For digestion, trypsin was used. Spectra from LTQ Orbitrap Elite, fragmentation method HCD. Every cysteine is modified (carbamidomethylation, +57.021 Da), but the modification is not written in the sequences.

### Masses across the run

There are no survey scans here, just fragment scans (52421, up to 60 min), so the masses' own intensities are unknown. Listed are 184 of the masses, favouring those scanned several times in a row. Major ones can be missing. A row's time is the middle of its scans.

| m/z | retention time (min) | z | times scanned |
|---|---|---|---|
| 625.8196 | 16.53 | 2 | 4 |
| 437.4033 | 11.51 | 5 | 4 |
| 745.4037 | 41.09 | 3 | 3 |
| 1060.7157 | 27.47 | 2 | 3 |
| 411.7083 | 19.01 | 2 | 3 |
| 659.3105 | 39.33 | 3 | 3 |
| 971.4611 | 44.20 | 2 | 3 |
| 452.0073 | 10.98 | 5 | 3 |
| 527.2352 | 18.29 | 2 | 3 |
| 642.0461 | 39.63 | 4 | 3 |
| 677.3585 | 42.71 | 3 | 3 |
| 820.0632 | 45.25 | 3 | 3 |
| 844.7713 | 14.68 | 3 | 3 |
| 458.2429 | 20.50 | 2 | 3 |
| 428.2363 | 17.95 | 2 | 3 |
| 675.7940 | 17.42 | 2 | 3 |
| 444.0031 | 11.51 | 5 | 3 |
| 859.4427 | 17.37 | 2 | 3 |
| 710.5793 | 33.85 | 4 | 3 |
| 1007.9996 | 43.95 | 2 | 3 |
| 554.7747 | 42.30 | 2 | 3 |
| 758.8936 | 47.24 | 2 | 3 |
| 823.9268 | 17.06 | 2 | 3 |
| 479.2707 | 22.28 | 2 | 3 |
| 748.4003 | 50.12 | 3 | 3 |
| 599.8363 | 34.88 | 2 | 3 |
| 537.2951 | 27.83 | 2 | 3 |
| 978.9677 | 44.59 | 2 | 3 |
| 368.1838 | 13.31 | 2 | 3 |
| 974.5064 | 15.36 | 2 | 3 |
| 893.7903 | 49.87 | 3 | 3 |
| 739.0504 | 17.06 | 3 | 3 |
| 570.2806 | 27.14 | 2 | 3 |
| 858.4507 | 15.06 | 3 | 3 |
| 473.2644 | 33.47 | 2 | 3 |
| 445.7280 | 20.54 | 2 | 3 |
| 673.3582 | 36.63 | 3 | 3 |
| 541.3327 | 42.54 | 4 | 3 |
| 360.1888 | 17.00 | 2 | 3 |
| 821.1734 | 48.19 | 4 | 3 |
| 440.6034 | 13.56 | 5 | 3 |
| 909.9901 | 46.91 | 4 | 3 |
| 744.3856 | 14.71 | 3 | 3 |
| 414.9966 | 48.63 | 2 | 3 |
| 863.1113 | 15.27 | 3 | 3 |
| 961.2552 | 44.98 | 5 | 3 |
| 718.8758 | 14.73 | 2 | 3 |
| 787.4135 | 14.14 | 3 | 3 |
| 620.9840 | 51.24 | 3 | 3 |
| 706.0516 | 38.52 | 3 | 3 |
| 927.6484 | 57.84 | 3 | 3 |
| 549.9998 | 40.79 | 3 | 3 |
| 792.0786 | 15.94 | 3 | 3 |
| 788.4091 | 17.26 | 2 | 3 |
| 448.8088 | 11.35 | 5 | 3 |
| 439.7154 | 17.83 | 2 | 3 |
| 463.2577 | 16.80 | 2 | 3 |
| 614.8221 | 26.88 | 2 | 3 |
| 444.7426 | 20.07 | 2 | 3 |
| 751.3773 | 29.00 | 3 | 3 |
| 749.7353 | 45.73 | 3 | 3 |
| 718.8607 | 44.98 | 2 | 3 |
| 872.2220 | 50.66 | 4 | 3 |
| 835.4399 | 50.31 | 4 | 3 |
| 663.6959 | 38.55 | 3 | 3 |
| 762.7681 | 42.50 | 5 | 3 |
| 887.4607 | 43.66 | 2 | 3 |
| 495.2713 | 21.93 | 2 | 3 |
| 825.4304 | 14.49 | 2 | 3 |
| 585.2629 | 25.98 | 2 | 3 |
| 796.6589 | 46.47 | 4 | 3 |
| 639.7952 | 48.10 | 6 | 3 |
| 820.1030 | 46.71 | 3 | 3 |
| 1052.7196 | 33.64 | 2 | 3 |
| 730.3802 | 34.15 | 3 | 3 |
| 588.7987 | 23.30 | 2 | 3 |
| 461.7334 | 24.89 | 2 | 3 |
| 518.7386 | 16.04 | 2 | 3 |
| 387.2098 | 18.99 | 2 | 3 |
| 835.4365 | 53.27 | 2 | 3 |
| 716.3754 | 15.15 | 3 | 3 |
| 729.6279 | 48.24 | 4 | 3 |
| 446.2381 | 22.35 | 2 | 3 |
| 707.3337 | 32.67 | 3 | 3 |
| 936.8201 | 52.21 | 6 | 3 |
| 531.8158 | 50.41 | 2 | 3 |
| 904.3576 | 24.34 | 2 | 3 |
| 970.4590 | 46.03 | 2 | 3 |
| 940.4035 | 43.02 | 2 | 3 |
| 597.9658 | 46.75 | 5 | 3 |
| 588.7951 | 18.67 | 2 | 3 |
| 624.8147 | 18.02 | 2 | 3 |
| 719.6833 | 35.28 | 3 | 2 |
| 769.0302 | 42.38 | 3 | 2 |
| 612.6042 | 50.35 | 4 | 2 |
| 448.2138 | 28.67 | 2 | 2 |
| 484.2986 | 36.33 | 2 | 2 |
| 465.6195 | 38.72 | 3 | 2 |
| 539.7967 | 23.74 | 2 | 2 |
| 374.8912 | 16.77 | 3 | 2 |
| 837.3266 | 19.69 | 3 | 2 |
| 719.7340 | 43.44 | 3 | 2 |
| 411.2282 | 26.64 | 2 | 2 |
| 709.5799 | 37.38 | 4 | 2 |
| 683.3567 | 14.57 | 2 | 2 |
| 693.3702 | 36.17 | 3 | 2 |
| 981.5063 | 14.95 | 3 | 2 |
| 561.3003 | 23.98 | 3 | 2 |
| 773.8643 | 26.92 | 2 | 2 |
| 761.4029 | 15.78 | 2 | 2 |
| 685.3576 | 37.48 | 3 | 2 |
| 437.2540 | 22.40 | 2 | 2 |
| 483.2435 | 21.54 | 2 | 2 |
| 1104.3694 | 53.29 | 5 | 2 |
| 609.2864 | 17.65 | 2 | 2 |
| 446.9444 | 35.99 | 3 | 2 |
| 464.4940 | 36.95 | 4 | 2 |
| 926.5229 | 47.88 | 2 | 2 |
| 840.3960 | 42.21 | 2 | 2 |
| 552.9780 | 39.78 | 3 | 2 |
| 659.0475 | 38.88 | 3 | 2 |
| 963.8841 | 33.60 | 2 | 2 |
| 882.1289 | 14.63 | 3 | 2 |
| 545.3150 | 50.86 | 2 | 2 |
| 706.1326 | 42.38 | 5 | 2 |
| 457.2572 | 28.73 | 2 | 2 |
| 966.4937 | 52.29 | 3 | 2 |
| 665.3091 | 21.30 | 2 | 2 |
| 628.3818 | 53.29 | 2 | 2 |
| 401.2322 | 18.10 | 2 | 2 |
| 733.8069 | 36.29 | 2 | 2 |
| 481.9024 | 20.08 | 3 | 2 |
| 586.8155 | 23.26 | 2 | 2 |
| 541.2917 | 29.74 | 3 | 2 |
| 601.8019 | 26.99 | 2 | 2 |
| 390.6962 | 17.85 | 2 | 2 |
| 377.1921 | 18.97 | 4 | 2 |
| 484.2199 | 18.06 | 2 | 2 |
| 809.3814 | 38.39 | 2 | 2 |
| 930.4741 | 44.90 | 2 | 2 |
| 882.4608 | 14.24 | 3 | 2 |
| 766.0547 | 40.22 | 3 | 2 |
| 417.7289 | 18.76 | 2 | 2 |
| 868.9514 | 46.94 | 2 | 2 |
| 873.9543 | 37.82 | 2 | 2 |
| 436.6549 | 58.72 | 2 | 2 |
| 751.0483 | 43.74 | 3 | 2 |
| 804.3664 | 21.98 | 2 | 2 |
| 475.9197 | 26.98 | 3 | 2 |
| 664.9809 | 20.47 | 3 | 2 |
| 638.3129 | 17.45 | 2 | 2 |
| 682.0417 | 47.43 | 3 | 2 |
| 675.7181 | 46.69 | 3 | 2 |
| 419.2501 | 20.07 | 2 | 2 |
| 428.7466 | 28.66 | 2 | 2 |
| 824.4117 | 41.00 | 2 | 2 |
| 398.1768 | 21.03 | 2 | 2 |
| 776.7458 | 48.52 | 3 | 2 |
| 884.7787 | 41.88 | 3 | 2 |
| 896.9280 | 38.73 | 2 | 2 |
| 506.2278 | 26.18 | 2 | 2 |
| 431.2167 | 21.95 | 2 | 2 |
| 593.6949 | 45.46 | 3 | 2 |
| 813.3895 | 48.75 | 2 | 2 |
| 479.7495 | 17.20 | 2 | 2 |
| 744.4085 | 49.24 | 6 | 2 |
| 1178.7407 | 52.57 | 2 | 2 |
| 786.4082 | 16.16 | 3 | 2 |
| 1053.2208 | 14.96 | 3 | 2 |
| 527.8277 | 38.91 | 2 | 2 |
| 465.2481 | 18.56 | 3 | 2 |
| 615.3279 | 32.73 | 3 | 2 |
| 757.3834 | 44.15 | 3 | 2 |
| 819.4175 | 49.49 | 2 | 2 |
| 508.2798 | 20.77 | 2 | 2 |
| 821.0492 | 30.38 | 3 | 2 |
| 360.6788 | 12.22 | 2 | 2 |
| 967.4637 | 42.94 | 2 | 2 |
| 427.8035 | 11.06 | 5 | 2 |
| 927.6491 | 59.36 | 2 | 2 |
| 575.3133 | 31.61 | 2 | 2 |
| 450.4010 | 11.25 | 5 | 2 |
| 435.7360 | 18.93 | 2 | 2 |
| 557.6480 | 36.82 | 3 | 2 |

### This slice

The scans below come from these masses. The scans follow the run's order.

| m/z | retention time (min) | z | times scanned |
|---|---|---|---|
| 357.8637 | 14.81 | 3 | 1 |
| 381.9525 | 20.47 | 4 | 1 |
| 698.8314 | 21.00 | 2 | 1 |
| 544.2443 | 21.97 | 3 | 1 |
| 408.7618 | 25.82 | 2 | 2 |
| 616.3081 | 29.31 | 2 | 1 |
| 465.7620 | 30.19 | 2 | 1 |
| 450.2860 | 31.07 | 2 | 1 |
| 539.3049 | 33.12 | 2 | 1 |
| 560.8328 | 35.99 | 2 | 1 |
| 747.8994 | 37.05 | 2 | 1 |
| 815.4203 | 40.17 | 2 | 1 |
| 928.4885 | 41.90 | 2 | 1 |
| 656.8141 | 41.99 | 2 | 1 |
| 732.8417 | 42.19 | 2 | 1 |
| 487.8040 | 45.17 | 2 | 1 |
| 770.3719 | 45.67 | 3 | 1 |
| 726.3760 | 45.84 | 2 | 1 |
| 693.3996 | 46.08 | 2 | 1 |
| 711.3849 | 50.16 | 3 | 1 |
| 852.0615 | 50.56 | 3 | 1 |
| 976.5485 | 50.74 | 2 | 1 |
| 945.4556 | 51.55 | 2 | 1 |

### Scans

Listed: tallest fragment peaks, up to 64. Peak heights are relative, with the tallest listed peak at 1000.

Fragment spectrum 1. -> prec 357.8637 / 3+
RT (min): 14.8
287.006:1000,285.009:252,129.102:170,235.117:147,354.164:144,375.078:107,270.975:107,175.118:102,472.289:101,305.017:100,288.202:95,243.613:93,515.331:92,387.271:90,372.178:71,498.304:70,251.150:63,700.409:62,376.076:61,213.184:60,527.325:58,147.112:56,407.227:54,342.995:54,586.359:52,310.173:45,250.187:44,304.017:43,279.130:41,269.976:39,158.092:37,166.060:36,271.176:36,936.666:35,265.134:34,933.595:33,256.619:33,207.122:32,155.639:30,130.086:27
Identified fragments: 175.118 = y1+ +R | 288.202 = y2+ +L | 387.271 = y3+ +V | 515.331 = y4+ +Q | 586.359 = y5+ +A | 700.409 = y6+ +N | 235.117 = b2+ +HP | 372.178 = b3+ +H | 243.613 = b4++ +N | 279.130 = b5++ +A | 158.092 = y1-NH3+ | 271.176 = y2-NH3+ | 498.304 = y4-NH3+ | 354.164 = b3-H2O+ | 207.122 = a2+
Top hit: HPHNAQVLR
Probability correct: 99%

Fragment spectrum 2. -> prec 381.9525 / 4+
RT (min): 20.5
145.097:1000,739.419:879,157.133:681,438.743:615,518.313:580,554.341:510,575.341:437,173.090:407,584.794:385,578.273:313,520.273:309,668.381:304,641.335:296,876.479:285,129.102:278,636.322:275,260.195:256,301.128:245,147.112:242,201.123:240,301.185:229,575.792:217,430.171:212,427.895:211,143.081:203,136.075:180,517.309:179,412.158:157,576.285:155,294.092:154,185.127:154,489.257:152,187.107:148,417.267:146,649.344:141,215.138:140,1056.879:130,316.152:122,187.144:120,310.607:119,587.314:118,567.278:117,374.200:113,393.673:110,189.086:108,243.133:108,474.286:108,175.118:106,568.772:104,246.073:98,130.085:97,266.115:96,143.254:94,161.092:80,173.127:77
Identified fragments: 147.112 = y1+ +K | 301.185 = y3+ +PG | 554.341 = y5+ +PR | 668.381 = y6+ +N | 739.419 = y7+ +A | 876.479 = y8+ +H | 438.743 = y8++ | 520.273 = y9++ +Y | 584.794 = y10++ +E | 641.335 = y11++ +L | 427.895 = y11+++ | 173.090 = b2+ +TA | 129.102 = y1-H2O+ | 130.085 = y1-NH3+ | 187.107 = y2-NH3+ | 575.792 = y10-H2O++ | 576.285 = y10-NH3++ | 145.097 = a2+ | 143.081 = AA internal | 157.133 = AL-CO internal | 185.127 = AL internal | 215.138 = LE-CO internal | 243.133 = LE internal | 301.128 = YH internal | 412.158 = EYH-H2O internal | 430.171 = EYH internal | 136.075 = imm(Y)
Top hit: TAALEYHANPRPGK
Probability correct: 99%

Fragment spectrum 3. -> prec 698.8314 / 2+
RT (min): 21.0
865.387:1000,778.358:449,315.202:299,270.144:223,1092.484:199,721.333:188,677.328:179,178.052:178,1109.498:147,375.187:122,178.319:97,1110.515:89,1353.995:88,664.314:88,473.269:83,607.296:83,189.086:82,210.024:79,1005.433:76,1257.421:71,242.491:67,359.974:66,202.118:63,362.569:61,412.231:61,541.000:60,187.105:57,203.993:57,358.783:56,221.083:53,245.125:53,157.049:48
Identified fragments: no ion series assigned
Top hit: no reliable match

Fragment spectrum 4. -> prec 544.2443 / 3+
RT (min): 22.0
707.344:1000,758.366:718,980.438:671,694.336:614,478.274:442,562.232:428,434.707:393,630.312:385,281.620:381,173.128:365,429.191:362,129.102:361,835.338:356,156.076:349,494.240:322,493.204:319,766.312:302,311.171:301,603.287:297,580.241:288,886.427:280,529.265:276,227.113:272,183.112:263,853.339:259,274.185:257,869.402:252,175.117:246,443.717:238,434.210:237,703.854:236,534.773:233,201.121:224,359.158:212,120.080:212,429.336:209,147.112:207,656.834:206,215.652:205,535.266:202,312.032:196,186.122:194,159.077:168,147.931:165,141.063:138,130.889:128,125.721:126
Identified fragments: 175.117 = y1+ +R | 274.185 = y2+ +V | 478.274 = y4+ +GF | 707.344 = y6+ +ND | 980.438 = y9+ +DSA | 493.204 = b5+ | 580.241 = b6+ +S | 766.312 = b8+ +AD | 853.339 = b9+ +S | 562.232 = b6-H2O+ | 281.620 = b6-H2O++ | 835.338 = b9-H2O+ | 120.080 = imm(F)
Top hit: HSGPNSADSANDGFVR
Probability correct: 98%

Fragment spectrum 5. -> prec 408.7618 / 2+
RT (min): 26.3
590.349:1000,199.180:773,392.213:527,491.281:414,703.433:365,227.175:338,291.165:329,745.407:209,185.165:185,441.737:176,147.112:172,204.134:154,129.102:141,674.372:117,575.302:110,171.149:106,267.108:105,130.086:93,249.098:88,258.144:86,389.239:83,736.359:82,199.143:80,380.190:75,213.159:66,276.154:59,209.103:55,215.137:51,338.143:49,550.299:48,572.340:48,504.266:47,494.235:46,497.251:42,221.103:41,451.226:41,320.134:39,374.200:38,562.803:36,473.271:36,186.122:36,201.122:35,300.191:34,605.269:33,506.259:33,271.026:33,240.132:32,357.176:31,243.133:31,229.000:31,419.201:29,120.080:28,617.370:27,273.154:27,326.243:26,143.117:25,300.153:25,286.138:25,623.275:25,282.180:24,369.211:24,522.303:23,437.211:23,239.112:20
Identified fragments: 147.112 = y1+ +K | 204.134 = y2+ +G | 291.165 = y3+ +S | 392.213 = y4+ +T | 491.281 = y5+ +V | 590.349 = y6+ +V | 703.433 = y7+ +L | 227.175 = b2+ +IL | 326.243 = b3+ +V | 129.102 = y1-H2O+ | 130.086 = y1-NH3+ | 186.122 = y2-H2O+ | 273.154 = y3-H2O+ | 374.200 = y4-H2O+ | 473.271 = y5-H2O+ | 572.340 = y6-H2O+ | 199.180 = a2+ | 171.149 = VV-CO internal | 185.165 = LV-CO internal | 199.143 = VV internal | 201.122 = VT internal | 213.159 = LV internal | 282.180 = VVT-H2O internal | 300.191 = VVT internal
Top hit: ILVVTSGK
Probability correct: 99%

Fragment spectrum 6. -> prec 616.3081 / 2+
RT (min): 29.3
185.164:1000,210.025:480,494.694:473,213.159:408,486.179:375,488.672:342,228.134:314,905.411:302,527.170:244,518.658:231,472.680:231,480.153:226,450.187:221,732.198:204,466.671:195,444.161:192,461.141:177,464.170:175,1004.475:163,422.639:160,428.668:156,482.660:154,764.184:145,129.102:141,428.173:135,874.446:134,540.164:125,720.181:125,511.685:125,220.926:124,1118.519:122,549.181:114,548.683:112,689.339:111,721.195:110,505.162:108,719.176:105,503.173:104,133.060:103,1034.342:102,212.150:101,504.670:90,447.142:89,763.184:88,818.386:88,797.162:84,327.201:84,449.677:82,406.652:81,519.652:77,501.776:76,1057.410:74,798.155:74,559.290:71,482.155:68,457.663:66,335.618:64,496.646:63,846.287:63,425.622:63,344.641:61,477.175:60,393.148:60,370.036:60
Identified fragments: 689.339 = y5+ | 818.386 = y6+ +E | 905.411 = y7+ +S | 1004.475 = y8+ +V | 1118.519 = y9+ +N | 228.134 = b2+ +IN | 327.201 = b3+ +V | 129.102 = y1-H2O+
Top hit: INVSEWQNNK
Probability correct: 90%

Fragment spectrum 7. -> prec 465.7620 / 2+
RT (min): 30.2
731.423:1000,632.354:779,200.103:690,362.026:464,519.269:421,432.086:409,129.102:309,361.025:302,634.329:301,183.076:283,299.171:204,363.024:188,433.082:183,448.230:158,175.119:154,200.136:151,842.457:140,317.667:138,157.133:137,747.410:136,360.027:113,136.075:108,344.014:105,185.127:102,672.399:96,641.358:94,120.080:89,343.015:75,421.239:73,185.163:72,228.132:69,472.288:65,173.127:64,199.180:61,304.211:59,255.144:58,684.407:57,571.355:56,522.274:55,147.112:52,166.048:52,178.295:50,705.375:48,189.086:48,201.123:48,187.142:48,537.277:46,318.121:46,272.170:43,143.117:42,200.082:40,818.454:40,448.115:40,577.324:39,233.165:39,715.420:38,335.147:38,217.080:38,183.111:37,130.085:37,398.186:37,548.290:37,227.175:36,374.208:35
Identified fragments: 175.119 = y1+ +R | 335.147 = y2+ +C | 448.230 = y3+ +L | 519.269 = y4+ +A | 632.354 = y5+ +L | 731.423 = y6+ +V | 200.103 = b2+ +AQ | 299.171 = b3+ +V | 318.121 = y2-NH3+ | 842.457 = y7-NH3+ | 183.076 = b2-NH3+ | 157.133 = LA-CO internal | 185.127 = LA internal | 228.132 = QV internal
Top hit: AQVLALCR
Probability correct: 99%

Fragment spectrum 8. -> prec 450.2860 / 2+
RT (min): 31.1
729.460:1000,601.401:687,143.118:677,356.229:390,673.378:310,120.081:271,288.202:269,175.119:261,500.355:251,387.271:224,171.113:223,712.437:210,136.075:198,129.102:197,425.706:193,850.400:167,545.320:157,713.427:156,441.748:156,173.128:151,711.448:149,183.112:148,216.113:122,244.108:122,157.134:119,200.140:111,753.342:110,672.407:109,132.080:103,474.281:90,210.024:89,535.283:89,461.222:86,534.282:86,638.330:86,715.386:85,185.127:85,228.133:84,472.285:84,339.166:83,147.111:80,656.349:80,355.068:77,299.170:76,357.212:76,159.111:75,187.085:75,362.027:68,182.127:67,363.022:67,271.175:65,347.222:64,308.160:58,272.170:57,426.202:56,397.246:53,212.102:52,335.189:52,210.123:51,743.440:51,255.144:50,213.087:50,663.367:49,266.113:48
Identified fragments: 175.119 = y1+ +R | 288.202 = y2+ +I | 387.271 = y3+ +V | 500.355 = y4+ +L | 601.401 = y5+ +T | 729.460 = y6+ +Q | 171.113 = b2+ +AV | 299.170 = b3+ +Q | 711.448 = y6-H2O+ | 712.437 = y6-NH3+ | 356.229 = y6-H2O++ | 143.118 = a2+ | 271.175 = a3+ | 200.140 = VQ-CO internal | 228.133 = VQ internal
Top hit: AVQTLVIR
Probability correct: 99%

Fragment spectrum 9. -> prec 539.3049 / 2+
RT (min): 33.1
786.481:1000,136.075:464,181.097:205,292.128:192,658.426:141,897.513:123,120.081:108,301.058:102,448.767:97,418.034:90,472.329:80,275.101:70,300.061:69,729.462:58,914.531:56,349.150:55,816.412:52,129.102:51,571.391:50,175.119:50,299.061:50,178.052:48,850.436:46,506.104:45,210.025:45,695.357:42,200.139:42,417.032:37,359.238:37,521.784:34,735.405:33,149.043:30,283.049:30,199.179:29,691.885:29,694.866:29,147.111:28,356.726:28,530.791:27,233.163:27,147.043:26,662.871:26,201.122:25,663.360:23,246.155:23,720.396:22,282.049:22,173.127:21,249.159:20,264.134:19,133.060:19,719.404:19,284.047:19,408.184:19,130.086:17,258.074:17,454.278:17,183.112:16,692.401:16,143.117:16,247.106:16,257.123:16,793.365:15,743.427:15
Identified fragments: 175.119 = y1+ +R | 246.155 = y2+ +A | 359.238 = y3+ +L | 472.329 = y4+ +L | 571.391 = y5+ +V | 658.426 = y6+ +S | 729.462 = y7+ +A | 786.481 = y8+ +G | 914.531 = y9+ +Q | 292.128 = b2+ +YQ | 349.150 = b3+ +G | 356.726 = y7-NH3++ | 897.513 = y9-NH3+ | 448.767 = y9-H2O++ | 275.101 = b2-NH3+ | 264.134 = a2+ | 530.791 = precursor-NH3++ | 257.123 = QGA internal | 136.075 = imm(Y)
Top hit: YQGASVLLAR
Probability correct: 99%

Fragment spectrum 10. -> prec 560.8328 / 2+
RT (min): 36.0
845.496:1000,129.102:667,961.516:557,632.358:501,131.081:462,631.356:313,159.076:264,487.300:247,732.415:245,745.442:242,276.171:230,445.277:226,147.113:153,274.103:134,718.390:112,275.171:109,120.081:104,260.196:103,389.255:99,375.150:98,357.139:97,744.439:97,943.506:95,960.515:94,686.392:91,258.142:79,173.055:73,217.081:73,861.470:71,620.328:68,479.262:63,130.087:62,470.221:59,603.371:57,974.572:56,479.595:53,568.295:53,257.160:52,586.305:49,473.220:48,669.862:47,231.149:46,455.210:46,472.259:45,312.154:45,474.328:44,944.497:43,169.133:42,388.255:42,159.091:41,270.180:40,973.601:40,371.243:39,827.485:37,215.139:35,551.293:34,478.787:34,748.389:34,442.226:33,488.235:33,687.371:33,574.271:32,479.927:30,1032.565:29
Identified fragments: 147.113 = y1+ +K | 260.196 = y2+ +L | 474.328 = y4+ +TI | 603.371 = y5+ +E | 732.415 = y6+ +E | 845.496 = y7+ +L | 973.601 = y8+ +K | 487.300 = y8++ | 276.171 = b2+ +FK | 389.255 = b3+ +L | 748.389 = b6+ +EET | 861.470 = b7+ +I | 129.102 = y1-H2O+ | 130.087 = y1-NH3+ | 827.485 = y7-H2O+ | 478.787 = y8-NH3++ | 371.243 = b3-H2O+ | 473.220 = LEET internal | 120.081 = imm(F)
Top hit: FKLEETILK
Probability correct: 99%
Another precursor seems to contribute: SADTLWGIQK [z=2] - 159.076 = b2+ | 274.103 = b3+ | 275.171 = y2+ | 375.150 = b4+ | 388.255 = y3+ | 445.277 = y4+ | 488.235 = b5+ | 631.356 = y5+ | 744.439 = y6+ | 960.515 = y8+

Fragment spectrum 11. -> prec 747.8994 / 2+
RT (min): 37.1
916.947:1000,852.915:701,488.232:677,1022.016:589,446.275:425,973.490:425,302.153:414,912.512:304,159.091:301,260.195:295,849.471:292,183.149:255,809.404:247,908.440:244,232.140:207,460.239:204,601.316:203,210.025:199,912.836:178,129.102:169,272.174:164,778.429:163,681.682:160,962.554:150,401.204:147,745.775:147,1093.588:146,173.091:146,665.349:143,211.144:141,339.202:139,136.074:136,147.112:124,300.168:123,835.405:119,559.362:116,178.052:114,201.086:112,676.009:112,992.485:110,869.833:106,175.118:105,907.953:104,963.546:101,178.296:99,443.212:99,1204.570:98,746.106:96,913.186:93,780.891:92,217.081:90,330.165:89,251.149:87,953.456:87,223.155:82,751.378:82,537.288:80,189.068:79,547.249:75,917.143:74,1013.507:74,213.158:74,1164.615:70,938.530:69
Identified fragments: 175.118 = y1+ +R | 537.288 = y5+ | 665.349 = y6+ +Q | 778.429 = y7+ +I | 849.471 = y8+ +A | 962.554 = y9+ +L | 1093.588 = y10+ +M | 1164.615 = y11+ +A | 217.081 = b2+ +SE | 330.165 = b3+ +L | 401.204 = b4+ +A
Top hit: SELAMLAIQGPHAR at M+1
Probability correct: 90%

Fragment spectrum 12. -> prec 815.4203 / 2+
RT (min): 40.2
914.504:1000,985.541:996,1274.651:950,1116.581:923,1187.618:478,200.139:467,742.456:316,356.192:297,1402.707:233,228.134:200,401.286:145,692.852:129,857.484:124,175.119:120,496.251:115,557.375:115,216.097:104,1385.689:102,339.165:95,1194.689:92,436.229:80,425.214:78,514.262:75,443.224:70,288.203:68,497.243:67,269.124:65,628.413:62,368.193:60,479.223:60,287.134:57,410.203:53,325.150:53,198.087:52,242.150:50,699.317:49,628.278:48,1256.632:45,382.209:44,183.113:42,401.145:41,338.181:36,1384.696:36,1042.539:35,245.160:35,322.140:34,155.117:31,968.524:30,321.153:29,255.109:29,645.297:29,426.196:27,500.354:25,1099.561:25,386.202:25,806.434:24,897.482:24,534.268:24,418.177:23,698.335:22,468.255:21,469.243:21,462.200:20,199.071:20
Identified fragments: 175.119 = y1+ +R | 288.203 = y2+ +L | 401.286 = y3+ +L | 500.354 = y4+ +V | 557.375 = y5+ +G | 628.413 = y6+ +A | 742.456 = y7+ +N | 857.484 = y8+ +D | 914.504 = y9+ +G | 985.541 = y10+ +A | 1116.581 = y11+ +M | 1187.618 = y12+ +A | 1274.651 = y13+ +S | 1402.707 = y14+ +Q | 228.134 = b2+ +NL | 356.192 = b3+ +Q | 443.224 = b4+ +S | 514.262 = b5+ +A | 645.297 = b6+ +M | 897.482 = y9-NH3+ | 1099.561 = y11-NH3+ | 1256.632 = y13-H2O+ | 1384.696 = y14-H2O+ | 1385.689 = y14-NH3+ | 692.852 = y14-H2O++ | 338.181 = b3-H2O+ | 339.165 = b3-NH3+ | 425.214 = b4-H2O+ | 426.196 = b4-NH3+ | 496.251 = b5-H2O+ | 628.278 = b6-NH3+ | 698.335 = b7-H2O+ | 699.317 = b7-NH3+ | 200.139 = a2+ | 198.087 = QS-H2O internal | 216.097 = QS internal | 242.150 = LQ internal | 269.124 = QSA-H2O internal | 287.134 = QSA internal | 418.177 = QSAM internal
Top hit: NLQSAMAGDNAGVLLR
Probability correct: 99%

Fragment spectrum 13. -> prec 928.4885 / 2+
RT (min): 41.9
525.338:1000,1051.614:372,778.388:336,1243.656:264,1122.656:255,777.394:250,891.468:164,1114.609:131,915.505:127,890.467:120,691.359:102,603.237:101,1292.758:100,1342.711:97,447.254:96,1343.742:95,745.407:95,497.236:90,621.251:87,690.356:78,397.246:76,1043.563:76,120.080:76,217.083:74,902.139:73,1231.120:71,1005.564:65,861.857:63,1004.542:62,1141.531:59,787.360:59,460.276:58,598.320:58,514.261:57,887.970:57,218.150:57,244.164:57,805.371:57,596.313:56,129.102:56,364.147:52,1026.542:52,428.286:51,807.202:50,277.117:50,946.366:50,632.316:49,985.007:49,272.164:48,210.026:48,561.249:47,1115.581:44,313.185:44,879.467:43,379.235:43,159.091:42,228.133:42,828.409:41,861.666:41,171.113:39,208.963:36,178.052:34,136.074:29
Identified fragments: 218.150 = y2+ +AK | 460.276 = y4+ +IE | 632.316 = y6+ +GD | 745.407 = y7+ +I | 915.505 = y9+ +GI | 1043.563 = y10+ +Q | 1114.609 = y11+ +A | 1243.656 = y12+ +E | 1342.711 = y13+ +V | 171.113 = b2+ +IG | 272.164 = b3+ +T | 514.261 = b5+ +NQ | 129.102 = y1-H2O+ | 1026.542 = y10-NH3+ | 497.236 = b5-NH3+ | 596.313 = b6-NH3+ | 244.164 = a3+
Top hit: IGTNQVEAQGIIGDIEAK
Probability correct: 99%

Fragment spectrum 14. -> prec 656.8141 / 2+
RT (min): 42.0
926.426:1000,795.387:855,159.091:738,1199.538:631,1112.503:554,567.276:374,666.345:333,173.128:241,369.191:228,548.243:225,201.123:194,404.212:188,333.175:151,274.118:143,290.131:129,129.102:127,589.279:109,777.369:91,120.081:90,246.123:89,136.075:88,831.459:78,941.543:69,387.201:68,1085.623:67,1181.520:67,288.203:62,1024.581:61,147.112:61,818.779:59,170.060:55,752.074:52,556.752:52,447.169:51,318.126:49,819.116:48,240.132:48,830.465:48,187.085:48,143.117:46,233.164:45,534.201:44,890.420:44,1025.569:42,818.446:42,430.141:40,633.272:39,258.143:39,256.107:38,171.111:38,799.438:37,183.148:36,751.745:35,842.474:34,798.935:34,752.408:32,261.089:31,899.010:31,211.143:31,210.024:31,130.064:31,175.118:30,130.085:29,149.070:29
Identified fragments: 147.112 = y1+ +K | 333.175 = y3+ +GE | 404.212 = y4+ +A | 567.276 = y5+ +Y | 666.345 = y6+ +V | 795.387 = y7+ +E | 926.426 = y8+ +M | 1112.503 = y9+ +W | 556.752 = y9++ | 1199.538 = y10+ +S | 201.123 = b2+ +IS | 387.201 = b3+ +W | 129.102 = y1-H2O+ | 130.085 = y1-NH3+ | 258.143 = y2-H2O+ | 777.369 = y7-H2O+ | 548.243 = y9-NH3++ | 1181.520 = y10-H2O+ | 369.191 = b3-H2O+ | 173.128 = a2+ | 246.123 = SW-CO internal | 256.107 = SW-H2O internal | 261.089 = ME internal | 274.118 = SW internal | 290.131 = WM-CO internal | 318.126 = WM internal | 447.169 = WME internal | 534.201 = SWME internal | 136.075 = imm(Y) | 159.091 = imm(W)
Top hit: ISWMEVYAGEK
Probability correct: 99%

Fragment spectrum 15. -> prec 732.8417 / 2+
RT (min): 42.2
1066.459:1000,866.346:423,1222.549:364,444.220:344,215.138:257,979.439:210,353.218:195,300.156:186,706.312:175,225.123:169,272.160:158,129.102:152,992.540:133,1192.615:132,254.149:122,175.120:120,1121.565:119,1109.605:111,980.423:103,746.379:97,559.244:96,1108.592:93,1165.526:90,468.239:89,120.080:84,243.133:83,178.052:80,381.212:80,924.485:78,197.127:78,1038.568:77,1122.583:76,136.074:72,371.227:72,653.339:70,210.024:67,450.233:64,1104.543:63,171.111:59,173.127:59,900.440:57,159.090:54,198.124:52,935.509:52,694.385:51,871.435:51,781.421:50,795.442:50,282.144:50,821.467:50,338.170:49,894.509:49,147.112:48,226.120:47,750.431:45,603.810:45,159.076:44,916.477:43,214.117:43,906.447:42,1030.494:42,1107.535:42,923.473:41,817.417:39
Identified fragments: 175.120 = y1+ +R | 444.220 = y4+ +GPD | 559.244 = y5+ +D | 706.312 = y6+ +F | 866.346 = y7+ +C | 979.439 = y8+ +L | 1066.459 = y9+ +S | 1165.526 = y10+ +V | 1222.549 = y11+ +G | 243.133 = b2+ +EL | 300.156 = b3+ +G | 906.447 = b8+ | 225.123 = b2-H2O+ | 282.144 = b3-H2O+ | 381.212 = b4-H2O+ | 468.239 = b5-H2O+ | 215.138 = a2+ | 272.160 = a3+ | 171.111 = LG internal | 120.080 = imm(F)
Top hit: ELGVSLCFDGPDR
Probability correct: 99%

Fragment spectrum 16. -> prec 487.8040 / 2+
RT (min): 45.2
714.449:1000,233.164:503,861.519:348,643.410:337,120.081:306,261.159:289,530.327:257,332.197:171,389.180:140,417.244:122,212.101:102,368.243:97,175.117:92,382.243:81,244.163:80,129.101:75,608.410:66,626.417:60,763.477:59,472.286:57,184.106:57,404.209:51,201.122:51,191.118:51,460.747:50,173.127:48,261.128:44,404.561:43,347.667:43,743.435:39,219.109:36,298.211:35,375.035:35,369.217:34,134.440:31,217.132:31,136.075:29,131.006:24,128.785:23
Identified fragments: 175.117 = y1+ +R | 417.244 = y3+ +IE | 530.327 = y4+ +I | 643.410 = y5+ +L | 714.449 = y6+ +A | 861.519 = y7+ +F | 261.159 = b2+ +IF | 332.197 = b3+ +A | 233.164 = a2+ | 298.211 = ALI internal | 120.081 = imm(F)
Top hit: IFALIIER
Probability correct: 95%

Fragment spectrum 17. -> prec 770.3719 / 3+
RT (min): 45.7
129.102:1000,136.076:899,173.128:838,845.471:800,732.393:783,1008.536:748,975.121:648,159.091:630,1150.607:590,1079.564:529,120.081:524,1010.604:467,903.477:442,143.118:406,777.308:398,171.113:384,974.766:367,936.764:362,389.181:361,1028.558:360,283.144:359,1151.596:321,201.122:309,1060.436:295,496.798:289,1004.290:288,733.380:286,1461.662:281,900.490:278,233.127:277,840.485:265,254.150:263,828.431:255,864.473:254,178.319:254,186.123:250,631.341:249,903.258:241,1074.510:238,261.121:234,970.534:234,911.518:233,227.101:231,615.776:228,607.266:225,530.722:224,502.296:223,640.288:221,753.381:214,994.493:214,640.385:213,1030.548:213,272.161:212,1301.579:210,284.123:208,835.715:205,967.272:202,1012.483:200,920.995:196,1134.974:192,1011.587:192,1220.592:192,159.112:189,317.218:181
Identified fragments: 317.218 = y3+ +GKL | 159.112 = y3++ | 502.296 = y5+ +NA | 631.341 = y6+ +E | 732.393 = y7+ +T | 845.471 = y8+ +L | 1008.536 = y9+ +Y | 1079.564 = y10+ +A | 1150.607 = y11+ +A | 1060.436 = b11+ | 530.722 = b11++ | 615.776 = b13++ +VA | 1301.579 = b14+ +A | 283.144 = b3-H2O+ | 284.123 = b3-NH3+ | 607.266 = b13-NH3++ | 136.076 = imm(Y)
Top hit: GDKGM(+15.99)NASPEGVAAYLTENAGKL
Probability correct: 90%

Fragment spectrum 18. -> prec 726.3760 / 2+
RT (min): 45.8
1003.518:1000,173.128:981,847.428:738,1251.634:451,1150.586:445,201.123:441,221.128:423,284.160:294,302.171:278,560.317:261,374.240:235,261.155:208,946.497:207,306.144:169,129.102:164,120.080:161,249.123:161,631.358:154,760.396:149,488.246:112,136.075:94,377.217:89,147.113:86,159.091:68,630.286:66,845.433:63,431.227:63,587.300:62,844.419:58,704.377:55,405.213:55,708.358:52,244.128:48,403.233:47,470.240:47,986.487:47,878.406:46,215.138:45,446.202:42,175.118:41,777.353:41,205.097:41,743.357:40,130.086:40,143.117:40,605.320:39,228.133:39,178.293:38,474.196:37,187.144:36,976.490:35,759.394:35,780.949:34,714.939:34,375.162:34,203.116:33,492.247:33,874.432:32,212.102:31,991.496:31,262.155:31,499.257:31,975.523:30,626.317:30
Identified fragments: 147.113 = y1+ +K | 261.155 = y2+ +N | 374.240 = y3+ +L | 560.317 = y4+ +W | 631.358 = y5+ +A | 760.396 = y6+ +E | 847.428 = y7+ +S | 946.497 = y8+ +V | 1003.518 = y9+ +G | 1150.586 = y10+ +F | 1251.634 = y11+ +T | 626.317 = y11++ | 201.123 = b2+ +SI | 302.171 = b3+ +T | 129.102 = y1-H2O+ | 130.086 = y1-NH3+ | 244.128 = y2-NH3+ | 986.487 = y9-NH3+ | 284.160 = b3-H2O+ | 431.227 = b4-H2O+ | 488.246 = b5-H2O+ | 874.432 = b9-H2O+ | 173.128 = a2+ | 187.144 = IT-CO internal | 205.097 = FG internal | 215.138 = IT internal | 221.128 = TF-CO internal | 228.133 = LN internal | 249.123 = TF internal | 306.144 = TFG internal | 405.213 = TFGV internal | 474.196 = SEAW internal | 120.080 = imm(F) | 159.091 = imm(W)
Top hit: SITFGVSEAWLNK
Probability correct: 99%

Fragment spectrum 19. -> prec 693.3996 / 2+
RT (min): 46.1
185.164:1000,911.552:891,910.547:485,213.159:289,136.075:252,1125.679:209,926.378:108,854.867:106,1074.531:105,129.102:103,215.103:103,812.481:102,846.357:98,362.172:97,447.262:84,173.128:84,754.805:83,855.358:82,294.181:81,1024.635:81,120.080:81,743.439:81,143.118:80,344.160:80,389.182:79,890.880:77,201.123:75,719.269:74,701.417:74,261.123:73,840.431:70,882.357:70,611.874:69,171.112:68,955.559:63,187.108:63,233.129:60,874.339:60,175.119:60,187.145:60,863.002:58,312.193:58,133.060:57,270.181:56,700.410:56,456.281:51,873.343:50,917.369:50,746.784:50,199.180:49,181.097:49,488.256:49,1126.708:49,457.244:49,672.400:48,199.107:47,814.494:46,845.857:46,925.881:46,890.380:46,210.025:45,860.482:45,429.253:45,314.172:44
Identified fragments: 175.119 = y1+ +R | 700.410 = y7+ | 910.547 = y9+ +PI | 261.123 = b2+ +YP | 362.172 = b3+ +T | 447.262 = y9-NH3++ | 344.160 = b3-H2O+ | 457.244 = b4-H2O+ | 233.129 = a2+ | 136.075 = imm(Y) | 701.417 = y7+ 13C | 911.552 = y9+ 13C
Top hit: YPTLPIQIGGGIR at M+1
Probability correct: 75%

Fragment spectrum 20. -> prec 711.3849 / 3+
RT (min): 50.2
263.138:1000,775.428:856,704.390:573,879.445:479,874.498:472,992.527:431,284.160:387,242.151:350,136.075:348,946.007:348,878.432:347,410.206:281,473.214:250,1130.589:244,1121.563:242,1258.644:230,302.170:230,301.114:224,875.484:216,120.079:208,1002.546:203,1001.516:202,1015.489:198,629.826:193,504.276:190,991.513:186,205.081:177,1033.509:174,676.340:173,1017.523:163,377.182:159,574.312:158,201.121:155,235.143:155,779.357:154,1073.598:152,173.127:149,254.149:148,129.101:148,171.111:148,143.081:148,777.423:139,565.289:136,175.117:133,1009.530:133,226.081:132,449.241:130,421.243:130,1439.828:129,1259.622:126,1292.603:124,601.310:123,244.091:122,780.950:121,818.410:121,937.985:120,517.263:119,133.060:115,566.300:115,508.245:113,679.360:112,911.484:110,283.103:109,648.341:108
Identified fragments: 175.117 = y1+ +R | 504.276 = y4+ +LSE | 704.390 = y6+ +SI | 775.428 = y7+ +A | 874.498 = y8+ +V | 1002.546 = y9+ +Q | 1073.598 = y10+ +A | 1439.828 = y14+ | 946.007 = y18++ | 242.151 = b2+ +IQ | 1130.589 = b11+ | 1258.644 = b12+ +Q | 629.826 = b12++ | 679.360 = b13++ +V | 1001.516 = y19-NH3++ | 254.149 = PGV internal
Top hit: IQAQDHPGVLAQVASILSER
Probability correct: 90%

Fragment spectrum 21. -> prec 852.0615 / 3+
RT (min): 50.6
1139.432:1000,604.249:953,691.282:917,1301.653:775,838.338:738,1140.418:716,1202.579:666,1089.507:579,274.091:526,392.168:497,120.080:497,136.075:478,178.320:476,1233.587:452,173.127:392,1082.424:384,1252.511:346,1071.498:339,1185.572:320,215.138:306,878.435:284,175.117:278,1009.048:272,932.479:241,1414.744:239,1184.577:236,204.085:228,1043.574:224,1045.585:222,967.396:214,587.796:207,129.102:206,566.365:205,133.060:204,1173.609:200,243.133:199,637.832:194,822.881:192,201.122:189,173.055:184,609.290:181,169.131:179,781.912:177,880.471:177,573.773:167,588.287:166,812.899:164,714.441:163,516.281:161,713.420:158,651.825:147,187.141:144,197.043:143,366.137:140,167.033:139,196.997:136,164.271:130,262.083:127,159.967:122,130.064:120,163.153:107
Identified fragments: 175.117 = y1+ +R | 392.168 = y3+ +GC | 604.249 = y5+ +PD | 691.282 = y6+ +S | 838.338 = y7+ +F | 967.396 = y8+ +E | 1082.424 = y9+ +D | 1139.432 = y10+ +G | 1252.511 = y11+ +L | 243.133 = b2+ +LE | 1089.507 = b10+ | 1202.579 = b11+ +I | 1301.653 = b12+ +V | 1414.744 = b13+ +L | 1071.498 = b10-H2O+ | 1184.577 = b11-H2O+ | 215.138 = a2+ | 173.055 = DG internal | 173.127 = SI-CO internal | 201.122 = SI internal | 120.080 = imm(F) | 1185.572 = b11-H2O+ 13C
Top hit: LEFGVFHDGSIVLGDEFSPDGCR at M+1
Probability correct: 99%

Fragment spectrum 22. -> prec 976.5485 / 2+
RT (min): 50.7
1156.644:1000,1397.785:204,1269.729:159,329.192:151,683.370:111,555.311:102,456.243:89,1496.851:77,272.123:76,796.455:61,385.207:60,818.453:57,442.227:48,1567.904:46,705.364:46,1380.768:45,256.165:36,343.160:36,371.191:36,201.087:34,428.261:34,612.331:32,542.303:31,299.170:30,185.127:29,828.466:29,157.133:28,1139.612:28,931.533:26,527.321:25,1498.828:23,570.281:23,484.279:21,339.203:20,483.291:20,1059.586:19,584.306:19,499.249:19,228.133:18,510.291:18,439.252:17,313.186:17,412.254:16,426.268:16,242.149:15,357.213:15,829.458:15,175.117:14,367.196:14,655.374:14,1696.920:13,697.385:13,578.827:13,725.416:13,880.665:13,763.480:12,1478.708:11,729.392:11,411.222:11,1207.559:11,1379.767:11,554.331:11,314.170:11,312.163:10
Identified fragments: 175.117 = y1+ +R | 931.533 = y8+ | 1156.644 = y11+ +APG | 578.827 = y11++ | 1269.729 = y12+ +L | 1397.785 = y13+ +Q | 1496.851 = y14+ +V | 456.243 = b4+ | 555.311 = b5+ +V | 683.370 = b6+ +Q | 796.455 = b7+ +L | 1139.612 = y11-NH3+ | 1379.767 = y13-H2O+ | 1380.768 = y13-NH3+ | 157.133 = LA-CO internal | 185.127 = LA internal | 228.133 = VQ internal | 242.149 = QL internal | 313.186 = QLA internal | 339.203 = LAPG internal | 412.254 = VQLA internal
Top hit: MARPVQLAPGSLALVLCR
Probability correct: 70%
Other possibilities: MARPVQLPAGSLALVLCR 15%
These differ by one swap of neighbours.

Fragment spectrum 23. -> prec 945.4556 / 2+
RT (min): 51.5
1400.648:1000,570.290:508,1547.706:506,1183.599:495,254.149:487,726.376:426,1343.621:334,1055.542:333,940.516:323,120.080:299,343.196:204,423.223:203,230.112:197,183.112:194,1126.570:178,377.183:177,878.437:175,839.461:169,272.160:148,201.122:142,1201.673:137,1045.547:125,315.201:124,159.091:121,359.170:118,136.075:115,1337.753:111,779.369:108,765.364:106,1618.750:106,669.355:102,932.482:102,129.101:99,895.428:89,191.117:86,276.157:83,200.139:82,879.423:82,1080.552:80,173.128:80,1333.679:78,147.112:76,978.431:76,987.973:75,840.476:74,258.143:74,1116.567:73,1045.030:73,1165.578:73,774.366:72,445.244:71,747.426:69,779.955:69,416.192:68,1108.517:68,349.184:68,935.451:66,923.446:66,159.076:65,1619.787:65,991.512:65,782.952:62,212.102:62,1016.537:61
Identified fragments: 147.112 = y1+ +K | 276.157 = y2+ +E | 423.223 = y3+ +F | 570.290 = y4+ +F | 669.355 = y5+ +V | 726.376 = y6+ +G | 839.461 = y7+ +L | 940.516 = y8+ +T | 1055.542 = y9+ +D | 1126.570 = y10+ +A | 1183.599 = y11+ +G | 1343.621 = y12+ +C | 1400.648 = y13+ +G | 1547.706 = y14+ +F | 774.366 = y14++ | 1618.750 = y15+ +A | 201.122 = b2+ +IS | 272.160 = b3+ +A | 343.196 = b4+ +A | 129.101 = y1-H2O+ | 258.143 = y2-H2O+ | 1165.578 = y11-H2O+ | 765.364 = y14-H2O++ | 183.112 = b2-H2O+ | 254.149 = b3-H2O+ | 173.128 = a2+ | 315.201 = a4+ | 159.076 = SA internal | 212.102 = SAA-H2O internal | 230.112 = SAA internal | 377.183 = SAAF internal | 120.080 = imm(F)
Top hit: ISAAFGCGADTLGVFFEK
Probability correct: 99%

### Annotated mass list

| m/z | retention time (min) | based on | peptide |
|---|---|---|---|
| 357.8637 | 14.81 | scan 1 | HPHNAQVLR |
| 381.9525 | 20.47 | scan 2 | TAALEYHANPRPGK |
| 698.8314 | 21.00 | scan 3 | unknown |
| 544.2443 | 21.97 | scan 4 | HSGPNSADSANDGFVR |
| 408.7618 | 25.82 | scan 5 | ILVVTSGK |
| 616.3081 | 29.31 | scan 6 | INVSEWQNNK |
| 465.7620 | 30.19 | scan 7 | AQVLALCR |
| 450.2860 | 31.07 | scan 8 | AVQTLVIR |
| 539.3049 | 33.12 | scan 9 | YQGASVLLAR |
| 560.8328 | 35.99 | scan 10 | FKLEETILK |
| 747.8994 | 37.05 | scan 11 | SELAMLAIQGPHAR at M+1 |
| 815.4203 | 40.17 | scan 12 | NLQSAMAGDNAGVLLR |
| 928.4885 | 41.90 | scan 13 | IGTNQVEAQGIIGDIEAK |
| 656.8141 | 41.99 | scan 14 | ISWMEVYAGEK |
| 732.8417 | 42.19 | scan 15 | ELGVSLCFDGPDR |
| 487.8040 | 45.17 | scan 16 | IFALIIER |
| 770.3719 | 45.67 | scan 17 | GDKGM(+15.99)NASPEGVAAYLTENAGKL |
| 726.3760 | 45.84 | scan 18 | SITFGVSEAWLNK |
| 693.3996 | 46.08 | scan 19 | YPTLPIQIGGGIR at M+1 (uncertain) |
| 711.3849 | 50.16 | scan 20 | IQAQDHPGVLAQVASILSER |
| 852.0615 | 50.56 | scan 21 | LEFGVFHDGSIVLGDEFSPDGCR at M+1 |
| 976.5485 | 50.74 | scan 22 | MARPVQLAPGSLALVLCR (uncertain) |
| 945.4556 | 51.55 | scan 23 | ISAAFGCGADTLGVFFEK |